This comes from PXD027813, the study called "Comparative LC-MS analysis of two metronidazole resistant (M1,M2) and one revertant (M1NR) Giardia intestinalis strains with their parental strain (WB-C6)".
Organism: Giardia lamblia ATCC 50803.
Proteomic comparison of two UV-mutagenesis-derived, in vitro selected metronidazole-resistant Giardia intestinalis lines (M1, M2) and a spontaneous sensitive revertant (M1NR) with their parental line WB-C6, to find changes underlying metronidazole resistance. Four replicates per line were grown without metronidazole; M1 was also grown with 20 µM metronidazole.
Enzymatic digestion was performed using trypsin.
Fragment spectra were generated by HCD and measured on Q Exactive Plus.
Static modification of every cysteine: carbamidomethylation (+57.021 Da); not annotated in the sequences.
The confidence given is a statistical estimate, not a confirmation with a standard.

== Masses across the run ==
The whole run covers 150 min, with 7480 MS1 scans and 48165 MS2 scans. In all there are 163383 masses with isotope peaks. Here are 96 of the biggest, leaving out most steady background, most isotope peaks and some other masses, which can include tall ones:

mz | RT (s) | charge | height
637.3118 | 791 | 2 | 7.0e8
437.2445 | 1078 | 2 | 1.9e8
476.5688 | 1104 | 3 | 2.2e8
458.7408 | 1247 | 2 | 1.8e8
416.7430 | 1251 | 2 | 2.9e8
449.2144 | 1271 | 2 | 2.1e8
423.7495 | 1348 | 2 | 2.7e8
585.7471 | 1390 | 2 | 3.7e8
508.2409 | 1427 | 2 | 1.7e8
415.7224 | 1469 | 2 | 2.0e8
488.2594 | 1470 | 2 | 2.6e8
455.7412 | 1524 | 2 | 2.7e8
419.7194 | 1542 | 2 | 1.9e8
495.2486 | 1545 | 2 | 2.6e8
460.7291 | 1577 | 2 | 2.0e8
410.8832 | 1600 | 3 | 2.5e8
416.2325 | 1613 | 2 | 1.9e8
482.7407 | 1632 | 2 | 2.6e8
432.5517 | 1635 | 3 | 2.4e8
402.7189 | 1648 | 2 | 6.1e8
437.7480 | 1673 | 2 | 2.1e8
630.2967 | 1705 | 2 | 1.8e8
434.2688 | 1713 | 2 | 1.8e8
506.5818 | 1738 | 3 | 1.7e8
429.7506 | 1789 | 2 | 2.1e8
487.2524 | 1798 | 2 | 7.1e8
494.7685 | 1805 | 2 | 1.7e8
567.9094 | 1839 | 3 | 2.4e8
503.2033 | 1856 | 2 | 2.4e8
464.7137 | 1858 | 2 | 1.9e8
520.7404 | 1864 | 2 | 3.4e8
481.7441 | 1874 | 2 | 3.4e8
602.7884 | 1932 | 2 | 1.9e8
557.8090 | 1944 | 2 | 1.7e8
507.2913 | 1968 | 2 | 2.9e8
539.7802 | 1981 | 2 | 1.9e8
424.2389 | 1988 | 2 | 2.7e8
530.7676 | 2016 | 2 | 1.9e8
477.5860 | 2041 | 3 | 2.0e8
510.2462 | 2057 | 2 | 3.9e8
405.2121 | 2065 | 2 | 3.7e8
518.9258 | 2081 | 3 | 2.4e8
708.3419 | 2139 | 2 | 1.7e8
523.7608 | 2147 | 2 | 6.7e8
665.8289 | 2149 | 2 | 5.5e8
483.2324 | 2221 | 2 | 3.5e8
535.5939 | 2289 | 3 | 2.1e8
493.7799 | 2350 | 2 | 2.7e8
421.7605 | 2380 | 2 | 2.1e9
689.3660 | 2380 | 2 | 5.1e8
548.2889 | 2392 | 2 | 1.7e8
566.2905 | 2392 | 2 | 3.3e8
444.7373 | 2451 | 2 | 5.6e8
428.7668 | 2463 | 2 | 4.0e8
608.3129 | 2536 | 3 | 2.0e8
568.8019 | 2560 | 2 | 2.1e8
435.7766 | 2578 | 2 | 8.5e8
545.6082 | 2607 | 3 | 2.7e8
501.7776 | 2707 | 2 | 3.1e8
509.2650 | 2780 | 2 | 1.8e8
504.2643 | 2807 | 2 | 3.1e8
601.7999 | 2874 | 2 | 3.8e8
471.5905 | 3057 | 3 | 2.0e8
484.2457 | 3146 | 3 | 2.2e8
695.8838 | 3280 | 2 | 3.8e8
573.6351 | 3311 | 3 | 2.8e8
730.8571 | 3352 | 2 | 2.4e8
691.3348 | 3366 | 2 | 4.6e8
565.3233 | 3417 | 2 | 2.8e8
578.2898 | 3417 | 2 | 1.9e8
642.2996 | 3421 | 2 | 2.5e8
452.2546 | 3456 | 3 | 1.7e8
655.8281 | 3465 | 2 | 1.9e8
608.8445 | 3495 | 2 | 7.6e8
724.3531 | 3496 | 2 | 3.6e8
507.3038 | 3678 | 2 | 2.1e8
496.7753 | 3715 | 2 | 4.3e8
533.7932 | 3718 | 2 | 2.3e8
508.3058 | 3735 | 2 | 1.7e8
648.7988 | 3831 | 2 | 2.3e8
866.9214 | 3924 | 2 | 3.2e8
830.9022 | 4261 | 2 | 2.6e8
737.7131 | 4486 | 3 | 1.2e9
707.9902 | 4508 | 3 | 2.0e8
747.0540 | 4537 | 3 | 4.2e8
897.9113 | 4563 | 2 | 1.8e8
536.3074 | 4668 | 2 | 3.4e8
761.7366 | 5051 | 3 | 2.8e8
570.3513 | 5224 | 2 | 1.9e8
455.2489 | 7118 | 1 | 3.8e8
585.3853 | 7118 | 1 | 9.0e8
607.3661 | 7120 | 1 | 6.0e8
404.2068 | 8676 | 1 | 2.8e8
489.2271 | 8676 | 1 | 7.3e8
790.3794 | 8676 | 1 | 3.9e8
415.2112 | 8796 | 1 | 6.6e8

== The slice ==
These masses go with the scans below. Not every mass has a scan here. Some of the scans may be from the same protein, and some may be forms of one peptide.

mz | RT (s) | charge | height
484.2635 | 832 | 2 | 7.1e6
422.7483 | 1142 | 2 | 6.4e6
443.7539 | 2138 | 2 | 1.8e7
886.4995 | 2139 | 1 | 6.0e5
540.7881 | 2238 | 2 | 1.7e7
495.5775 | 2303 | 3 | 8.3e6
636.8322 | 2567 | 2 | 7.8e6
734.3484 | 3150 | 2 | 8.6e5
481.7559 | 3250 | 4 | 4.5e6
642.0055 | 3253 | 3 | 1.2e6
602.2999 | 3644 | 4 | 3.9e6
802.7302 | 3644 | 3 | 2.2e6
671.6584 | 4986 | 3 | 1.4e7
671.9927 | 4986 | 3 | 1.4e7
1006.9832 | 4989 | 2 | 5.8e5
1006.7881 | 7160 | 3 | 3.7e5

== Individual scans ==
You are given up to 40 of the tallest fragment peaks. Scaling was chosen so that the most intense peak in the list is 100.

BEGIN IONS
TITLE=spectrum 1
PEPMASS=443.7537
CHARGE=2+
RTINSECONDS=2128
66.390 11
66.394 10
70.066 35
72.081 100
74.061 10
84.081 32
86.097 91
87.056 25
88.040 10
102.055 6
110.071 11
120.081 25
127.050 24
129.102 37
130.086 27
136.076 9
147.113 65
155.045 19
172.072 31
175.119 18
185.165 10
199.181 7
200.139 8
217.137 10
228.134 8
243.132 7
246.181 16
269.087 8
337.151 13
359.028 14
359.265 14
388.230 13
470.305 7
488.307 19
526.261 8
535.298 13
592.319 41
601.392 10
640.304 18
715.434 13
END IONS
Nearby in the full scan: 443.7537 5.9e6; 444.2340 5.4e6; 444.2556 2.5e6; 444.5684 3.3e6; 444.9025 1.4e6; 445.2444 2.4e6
Fragment assignments: {"y1 +K": 147.113, "y2 +V": 246.181, "y3 +L": 359.265, "y4 +E": 488.307, "y5 +L": 601.392, "y6 +N": 715.434, "b2 +GN": 172.072, "y1-H2O": 129.102, "y1-NH3": 130.086, "b2-NH3": 155.045, "b3-NH3": 269.087, "internal NL-CO": 200.139, "internal NL": 228.134, "internal LE": 243.132, "imm V": 72.081, "imm K-NH3": 84.081, "imm L/I": 86.097, "imm N": 87.056, "imm E": 102.055}
Candidate: GNNLELVK [almost certain]

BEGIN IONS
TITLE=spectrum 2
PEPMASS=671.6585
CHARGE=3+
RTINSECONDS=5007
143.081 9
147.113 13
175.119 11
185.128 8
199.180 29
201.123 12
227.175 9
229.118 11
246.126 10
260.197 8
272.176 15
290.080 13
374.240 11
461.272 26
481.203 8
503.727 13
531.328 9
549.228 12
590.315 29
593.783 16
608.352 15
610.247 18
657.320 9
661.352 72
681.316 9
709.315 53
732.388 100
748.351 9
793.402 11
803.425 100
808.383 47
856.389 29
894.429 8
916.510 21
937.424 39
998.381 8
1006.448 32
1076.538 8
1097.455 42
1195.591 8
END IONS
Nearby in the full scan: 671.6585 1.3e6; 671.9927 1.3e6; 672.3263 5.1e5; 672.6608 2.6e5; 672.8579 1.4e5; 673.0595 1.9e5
Fragment assignments: {"y1 +K": 147.113, "y2 +I": 260.197, "y3 +N": 374.240, "y4 +S": 461.272, "y5 +E": 590.315, "y6 +A": 661.352, "y7 +A": 732.388, "y8 +A": 803.425, "y9 +L": 916.510, "y10 +C": 1076.538, "b2 +LD": 229.118, "b4 +HD": 481.203, "b5 +E": 610.247, "b6 +V": 709.315, "b7 +V": 808.383, "b8 +E": 937.424, "b9 +C": 1097.455, "b9^2": 549.228, "a2": 201.123, "a6": 681.316, "internal AA": 143.081, "internal LA": 185.128, "internal EC": 290.080}
Candidate: LDHDEVVECLAAAESNIK [almost certain]

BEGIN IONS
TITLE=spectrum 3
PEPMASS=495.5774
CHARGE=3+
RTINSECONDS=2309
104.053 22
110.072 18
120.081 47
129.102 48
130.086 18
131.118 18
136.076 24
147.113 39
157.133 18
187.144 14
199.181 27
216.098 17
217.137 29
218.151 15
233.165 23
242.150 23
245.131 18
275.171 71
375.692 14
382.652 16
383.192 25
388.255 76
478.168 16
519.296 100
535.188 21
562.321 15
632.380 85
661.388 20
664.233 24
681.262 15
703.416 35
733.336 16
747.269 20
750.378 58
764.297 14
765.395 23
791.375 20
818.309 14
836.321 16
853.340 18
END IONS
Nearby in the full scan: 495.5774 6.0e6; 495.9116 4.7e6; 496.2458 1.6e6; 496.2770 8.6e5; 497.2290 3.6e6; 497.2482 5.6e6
Fragment assignments: {"y1 +K": 147.113, "y2 +A": 218.151, "y3 +G": 275.171, "y4 +I": 388.255, "y5 +M": 519.296, "y6 +L": 632.380, "y7 +A": 703.416, "b6": 681.262, "b8 +TA": 853.340, "y1-H2O": 129.102, "y1-NH3": 130.086, "b4-NH3": 478.168, "b5-NH3": 535.188, "b6-NH3": 664.233, "b7-H2O": 764.297, "b7-H2O^2": 382.652, "b8-NH3": 836.321, "internal LM-CO": 217.137, "internal IGA": 242.150, "internal LM": 245.131, "imm M": 104.053, "imm H": 110.072}
Candidate: QNHDGETALMIGAK [almost certain]

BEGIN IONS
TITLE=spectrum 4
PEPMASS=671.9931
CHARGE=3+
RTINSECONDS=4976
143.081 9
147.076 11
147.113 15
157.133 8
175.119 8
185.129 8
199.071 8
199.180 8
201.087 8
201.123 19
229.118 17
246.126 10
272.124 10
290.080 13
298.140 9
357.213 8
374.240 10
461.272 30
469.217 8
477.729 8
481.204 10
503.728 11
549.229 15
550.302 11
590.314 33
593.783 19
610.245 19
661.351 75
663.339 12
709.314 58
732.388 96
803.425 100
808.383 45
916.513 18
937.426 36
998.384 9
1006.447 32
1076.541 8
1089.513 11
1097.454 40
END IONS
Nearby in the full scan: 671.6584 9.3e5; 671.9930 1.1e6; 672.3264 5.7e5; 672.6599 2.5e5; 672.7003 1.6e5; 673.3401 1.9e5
Fragment assignments: {"y1 +K": 147.113, "y3 +NI": 374.240, "y4 +S": 461.272, "y5 +E": 590.314, "y6 +A": 661.351, "y7 +A": 732.388, "y8 +A": 803.425, "y9 +L": 916.513, "y10 +C": 1076.541, "b2 +LD": 229.118, "b4 +HD": 481.204, "b5 +E": 610.245, "b6 +V": 709.314, "b7 +V": 808.383, "b8 +E": 937.426, "b8^2": 469.217, "b9 +C": 1097.454, "b9^2": 549.229, "y3-NH3": 357.213, "a2": 201.123, "internal AA": 143.081, "internal LA-CO": 157.133, "internal LA": 185.129, "internal AE": 201.087, "internal AAE": 272.124, "internal EC": 290.080}
Candidate: LDHDEVVECLAAAESNIK picked at isotope +1 [almost certain]

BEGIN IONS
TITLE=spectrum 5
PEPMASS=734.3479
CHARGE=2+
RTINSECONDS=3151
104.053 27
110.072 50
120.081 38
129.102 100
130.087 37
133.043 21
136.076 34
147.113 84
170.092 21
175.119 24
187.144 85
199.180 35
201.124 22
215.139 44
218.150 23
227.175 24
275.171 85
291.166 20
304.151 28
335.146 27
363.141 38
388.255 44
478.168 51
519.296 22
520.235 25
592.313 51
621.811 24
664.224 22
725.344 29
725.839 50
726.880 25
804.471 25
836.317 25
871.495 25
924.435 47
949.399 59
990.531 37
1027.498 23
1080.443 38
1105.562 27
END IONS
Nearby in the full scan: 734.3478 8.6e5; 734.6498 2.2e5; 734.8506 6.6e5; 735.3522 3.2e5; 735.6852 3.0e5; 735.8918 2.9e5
Compared with scan 3, this peptide measures about 17.03 Da lighter. Shared peaks include that scan's y1, y2, y3, y4 and y5. Shifted by that mass: scan 3's b8 to 836.317.
Fragment assignments: {"y1 +K": 147.113, "y2 +A": 218.150, "y3 +G": 275.171, "y4 +I": 388.255, "y5 +M": 519.296, "y8 +TAL": 804.471, "y10 +GE": 990.531, "y11 +D": 1105.562, "y12^2 +H": 621.811, "b3 +[Gln->pyro-Glu]-QNH": 363.141, "b4 +D": 478.168, "b8": 836.317, "b9 +L": 949.399, "b10 +M": 1080.443, "y1-H2O": 129.102, "y1-NH3": 130.087, "y2-NH3": 201.124, "a3": 335.146, "p-H2O^2": 725.344, "p-NH3^2": 725.839, "imm M": 104.053, "imm H": 110.072}
Candidate: [Gln->pyro-Glu]-QNHDGETALMIGAK [almost certain]

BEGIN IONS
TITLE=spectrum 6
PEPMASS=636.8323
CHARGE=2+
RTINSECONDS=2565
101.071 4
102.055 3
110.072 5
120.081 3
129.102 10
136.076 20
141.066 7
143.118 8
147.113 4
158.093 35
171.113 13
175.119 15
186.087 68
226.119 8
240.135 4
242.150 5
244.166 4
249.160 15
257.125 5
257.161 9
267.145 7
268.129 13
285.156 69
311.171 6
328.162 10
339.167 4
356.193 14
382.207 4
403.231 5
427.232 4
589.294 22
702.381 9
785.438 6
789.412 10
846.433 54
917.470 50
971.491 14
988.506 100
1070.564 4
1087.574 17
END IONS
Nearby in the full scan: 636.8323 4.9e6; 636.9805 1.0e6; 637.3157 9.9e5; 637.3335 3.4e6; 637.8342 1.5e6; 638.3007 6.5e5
Fragment assignments: {"y1 +R": 175.119, "y3 +VE": 403.231, "y5 +GE": 589.294, "y6 +L": 702.381, "y7 +S": 789.412, "y8 +G": 846.433, "y9 +A": 917.470, "y10 +A": 988.506, "y11 +V": 1087.574, "b2 +NA": 186.087, "b3 +V": 285.156, "b4 +A": 356.193, "b5 +A": 427.232, "b3-H2O": 267.145, "b3-NH3": 268.129, "b4-NH3": 339.167, "a2": 158.093, "a3": 257.161, "internal AV-CO": 143.118, "internal AV": 171.113, "internal AVA": 242.150, "imm E": 102.055}
Candidate: NAVAAGSLGEVER [almost certain]

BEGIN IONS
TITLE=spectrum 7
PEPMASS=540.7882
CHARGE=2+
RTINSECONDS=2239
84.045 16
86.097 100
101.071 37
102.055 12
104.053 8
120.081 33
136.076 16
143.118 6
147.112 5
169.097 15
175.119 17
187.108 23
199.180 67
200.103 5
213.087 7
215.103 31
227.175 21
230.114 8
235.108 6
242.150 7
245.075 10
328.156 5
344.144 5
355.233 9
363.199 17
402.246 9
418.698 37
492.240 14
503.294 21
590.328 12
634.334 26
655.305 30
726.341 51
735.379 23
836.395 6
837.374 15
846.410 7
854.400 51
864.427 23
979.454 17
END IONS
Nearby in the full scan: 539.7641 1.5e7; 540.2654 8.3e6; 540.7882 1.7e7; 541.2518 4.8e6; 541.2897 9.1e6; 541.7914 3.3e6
Fragment assignments: {"y1 +R": 175.119, "y3 +TS": 363.199, "y4 +E": 492.240, "y5 +Y": 655.305, "y5^2": 328.156, "y6 +A": 726.341, "y7 +Q": 854.400, "b2 +LL": 227.175, "b3 +Q": 355.233, "y7-H2O": 836.395, "y7-NH3": 837.374, "y7-H2O^2": 418.698, "a2": 199.180, "internal QA": 200.103, "internal AY": 235.108, "internal LQ": 242.150, "imm E-H2O": 84.045, "imm L/I": 86.097, "imm Q": 101.071, "imm E": 102.055, "imm Y": 136.076}
Candidate: LLQAYETSR [almost certain]

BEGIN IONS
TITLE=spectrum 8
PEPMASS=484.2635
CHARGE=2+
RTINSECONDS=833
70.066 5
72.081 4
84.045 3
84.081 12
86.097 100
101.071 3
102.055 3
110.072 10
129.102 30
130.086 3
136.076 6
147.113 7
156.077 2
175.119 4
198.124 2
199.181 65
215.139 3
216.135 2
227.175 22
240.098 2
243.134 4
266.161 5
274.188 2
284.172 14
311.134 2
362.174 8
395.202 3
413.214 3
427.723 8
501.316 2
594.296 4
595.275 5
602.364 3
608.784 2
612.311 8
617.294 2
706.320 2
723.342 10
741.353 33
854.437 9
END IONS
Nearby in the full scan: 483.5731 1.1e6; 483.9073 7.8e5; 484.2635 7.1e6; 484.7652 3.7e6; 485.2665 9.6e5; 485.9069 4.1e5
Fragment assignments: {"y1 +K": 147.113, "y2 +H": 284.172, "y3 +E": 413.214, "y5 +QA": 612.311, "y6 +E": 741.353, "y7 +L": 854.437, "y7^2": 427.723, "b2 +LL": 227.175, "y1-H2O": 129.102, "y1-NH3": 130.086, "y2-H2O": 266.161, "y3-H2O": 395.202, "y5-H2O": 594.296, "y6-H2O": 723.342, "y6-H2O^2": 362.174, "a2": 199.181, "internal LE-CO": 215.139, "internal LE": 243.134, "imm E-H2O": 84.045, "imm K-NH3": 84.081, "imm L/I": 86.097, "imm Q": 101.071, "imm E": 102.055, "imm H": 110.072}
Candidate: LLEQAEHK [almost certain]

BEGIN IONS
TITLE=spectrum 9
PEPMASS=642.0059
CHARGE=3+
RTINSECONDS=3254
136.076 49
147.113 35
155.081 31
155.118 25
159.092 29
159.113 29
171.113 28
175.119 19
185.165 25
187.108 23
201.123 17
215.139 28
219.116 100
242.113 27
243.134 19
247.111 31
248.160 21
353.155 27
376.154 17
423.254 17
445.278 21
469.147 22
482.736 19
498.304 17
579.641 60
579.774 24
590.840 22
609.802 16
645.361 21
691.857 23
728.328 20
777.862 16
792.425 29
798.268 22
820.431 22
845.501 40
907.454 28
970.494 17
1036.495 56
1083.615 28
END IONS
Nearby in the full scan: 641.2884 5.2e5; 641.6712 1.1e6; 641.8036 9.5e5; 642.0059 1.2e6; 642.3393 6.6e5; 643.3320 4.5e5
Fragment assignments: {"y1 +K": 147.113, "y2 +T": 248.160, "y4 +HI": 498.304, "y7 +PHI": 845.501, "y7^2": 423.254, "y12^2": 691.857, "y15^2 +GSI": 820.431, "y16^3 +P": 579.641, "b2 +VS": 187.108, "a2": 159.113, "internal SPG": 242.113, "imm Y": 136.076}
Candidate: VSPGSISSYEAPHIHITK picked at isotope +1 [highly likely]

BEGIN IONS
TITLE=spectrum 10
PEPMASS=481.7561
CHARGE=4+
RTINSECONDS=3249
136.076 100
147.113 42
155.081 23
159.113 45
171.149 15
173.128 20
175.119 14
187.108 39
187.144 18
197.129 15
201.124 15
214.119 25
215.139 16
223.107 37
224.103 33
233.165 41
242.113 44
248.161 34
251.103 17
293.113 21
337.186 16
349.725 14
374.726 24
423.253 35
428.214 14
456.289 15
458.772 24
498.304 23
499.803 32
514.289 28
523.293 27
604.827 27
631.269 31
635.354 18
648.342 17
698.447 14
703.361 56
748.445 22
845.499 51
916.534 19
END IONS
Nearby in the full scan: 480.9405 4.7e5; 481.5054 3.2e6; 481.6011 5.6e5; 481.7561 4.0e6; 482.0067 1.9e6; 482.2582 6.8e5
Fragment assignments: {"y1 +K": 147.113, "y2 +T": 248.161, "y4 +HI": 498.304, "y6 +HI": 748.445, "y6^2": 374.726, "y7 +P": 845.499, "y7^2": 423.253, "y8 +A": 916.534, "y8^2": 458.772, "y9^2 +E": 523.293, "y10^2 +Y": 604.827, "y11^2 +S": 648.342, "b2 +VS": 187.108, "b5 +PGS": 428.214, "y9-H2O^2": 514.289, "a2": 159.113, "internal PG": 155.081, "internal SI-CO": 173.128, "internal IT-CO": 187.144, "internal IT-H2O": 197.129, "internal SI": 201.124, "internal IT": 215.139, "internal SY-CO": 223.107, "internal SPG-H2O": 224.103, "internal SPG": 242.113, "internal SY": 251.103, "internal YE": 293.113, "imm Y": 136.076}
Candidate: VSPGSISSYEAPHIHITK picked at isotope +1 [almost certain]

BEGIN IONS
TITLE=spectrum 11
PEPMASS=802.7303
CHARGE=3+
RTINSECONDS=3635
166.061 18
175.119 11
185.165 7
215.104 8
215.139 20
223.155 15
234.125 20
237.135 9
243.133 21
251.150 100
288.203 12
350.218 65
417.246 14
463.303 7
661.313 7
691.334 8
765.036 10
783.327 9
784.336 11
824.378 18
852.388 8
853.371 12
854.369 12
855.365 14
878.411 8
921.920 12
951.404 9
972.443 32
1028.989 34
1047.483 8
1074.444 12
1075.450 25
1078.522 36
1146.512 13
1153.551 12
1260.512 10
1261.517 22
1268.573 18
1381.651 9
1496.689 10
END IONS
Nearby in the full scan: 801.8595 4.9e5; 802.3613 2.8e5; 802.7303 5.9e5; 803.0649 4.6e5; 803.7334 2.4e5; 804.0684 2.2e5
Fragment assignments: {"y1 +R": 175.119, "y2 +L": 288.203, "y3 +E": 417.246, "y5 +ED": 661.313, "y6 +Y": 824.378, "y9 +SNK": 1153.551, "y10 +D": 1268.573, "y11 +I": 1381.651, "y11^2": 691.334, "y12 +D": 1496.689, "y15^2 +STA": 878.411, "y16^2 +S": 921.920, "y17^2 +T": 972.443, "y18^2 +I": 1028.989, "y19^2 +V": 1078.522, "y20^3 +H": 765.036, "b2 +LH": 251.150, "b3 +V": 350.218, "b4 +I": 463.303, "a2": 223.155, "internal IT": 215.139, "internal HV": 237.135, "internal EL": 243.133}
Candidate: LHVITSSTADIDSNKYEDELR [almost certain]

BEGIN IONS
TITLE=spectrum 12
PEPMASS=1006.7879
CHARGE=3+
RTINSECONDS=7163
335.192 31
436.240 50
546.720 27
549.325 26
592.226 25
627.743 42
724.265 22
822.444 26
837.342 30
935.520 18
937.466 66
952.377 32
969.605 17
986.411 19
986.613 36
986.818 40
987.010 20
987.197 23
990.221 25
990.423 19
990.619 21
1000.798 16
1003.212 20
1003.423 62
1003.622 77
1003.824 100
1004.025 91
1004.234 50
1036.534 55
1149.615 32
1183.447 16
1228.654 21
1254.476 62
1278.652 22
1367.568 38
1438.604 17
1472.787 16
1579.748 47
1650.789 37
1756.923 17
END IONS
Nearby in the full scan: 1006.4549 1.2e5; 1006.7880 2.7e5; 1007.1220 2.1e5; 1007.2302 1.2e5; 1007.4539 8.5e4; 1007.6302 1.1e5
Fragment assignments: {"y3 +STK": 335.192, "y4 +T": 436.240, "y5 +L": 549.325, "y7 +CI": 822.444, "y8 +D": 937.466, "y9 +V": 1036.534, "y10 +L": 1149.615, "y11 +E": 1278.652, "y14 +GDE": 1579.748, "y15 +A": 1650.789, "b7": 724.265, "b8 +L": 837.342, "b9 +D": 952.377, "b11 +CA": 1183.447, "b11^2": 592.226, "b12 +A": 1254.476, "b12^2": 627.743, "b13 +I": 1367.568, "b14 +A": 1438.604}
Candidate: N[Deamidated]GDHNNALDCAAIAGDEELVDCILTSTK picked at isotope +1 [about even] or NGDHN[Deamidated]NALDCAAIAGDEELVDCILTSTK picked at isotope +1 [less likely] or NGDHNN[Deamidated]ALDCAAIAGDEELVDCILTSTK picked at isotope +1 [less likely]

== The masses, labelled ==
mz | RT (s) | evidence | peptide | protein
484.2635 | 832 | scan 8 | LLEQAEHK | Ankyrin repeat protein 1 (A0A644F7J0)
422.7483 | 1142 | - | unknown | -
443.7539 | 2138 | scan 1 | GNNLELVK | Ankyrin repeat protein 1 (A0A644F7J0)
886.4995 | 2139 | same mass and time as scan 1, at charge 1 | GNNLELVK | Ankyrin repeat protein 1 (A0A644F7J0)
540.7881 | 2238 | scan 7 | LLQAYETSR | Ankyrin repeat protein 1 (A0A644F7J0)
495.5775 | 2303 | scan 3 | QNHDGETALMIGAK | Ankyrin repeat protein 1 (A0A644F7J0)
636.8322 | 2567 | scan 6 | NAVAAGSLGEVER | Ankyrin repeat protein 1 (A0A644F7J0)
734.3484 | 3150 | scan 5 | [Gln->pyro-Glu]-QNHDGETALMIGAK | Ankyrin repeat protein 1 (A0A644F7J0)
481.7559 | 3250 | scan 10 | VSPGSISSYEAPHIHITK picked at isotope +1 | Ankyrin repeat protein 1 (A0A644F7J0)
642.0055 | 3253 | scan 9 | VSPGSISSYEAPHIHITK picked at isotope +1 | Ankyrin repeat protein 1 (A0A644F7J0)
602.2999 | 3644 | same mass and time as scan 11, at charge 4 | LHVITSSTADIDSNKYEDELR | Ankyrin repeat protein 1 (A0A644F7J0)
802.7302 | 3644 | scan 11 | LHVITSSTADIDSNKYEDELR | Ankyrin repeat protein 1 (A0A644F7J0)
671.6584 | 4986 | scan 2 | LDHDEVVECLAAAESNIK | Ankyrin repeat protein 1 (A0A644F7J0)
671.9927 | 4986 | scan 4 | LDHDEVVECLAAAESNIK picked at isotope +1 | Ankyrin repeat protein 1 (A0A644F7J0)
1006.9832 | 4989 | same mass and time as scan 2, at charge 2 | LDHDEVVECLAAAESNIK | Ankyrin repeat protein 1 (A0A644F7J0)
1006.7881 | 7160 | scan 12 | N[Deamidated]GDHNNALDCAAIAGDEELVDCILTSTK picked at isotope +1 (uncertain) | Ankyrin repeat protein 1 (A0A644F7J0)

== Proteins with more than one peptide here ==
- Scans 1, 2, 3, 4, 5, 6, 7, 8, 9, 10, 11 and 12: 9 peptides of Ankyrin repeat protein 1 (GL50803_0017568, A0A644F7J0). These scans cover residues 13-25, 48-96, 128-155, 161-168, 189-206 and 221-241 of its 504 residues.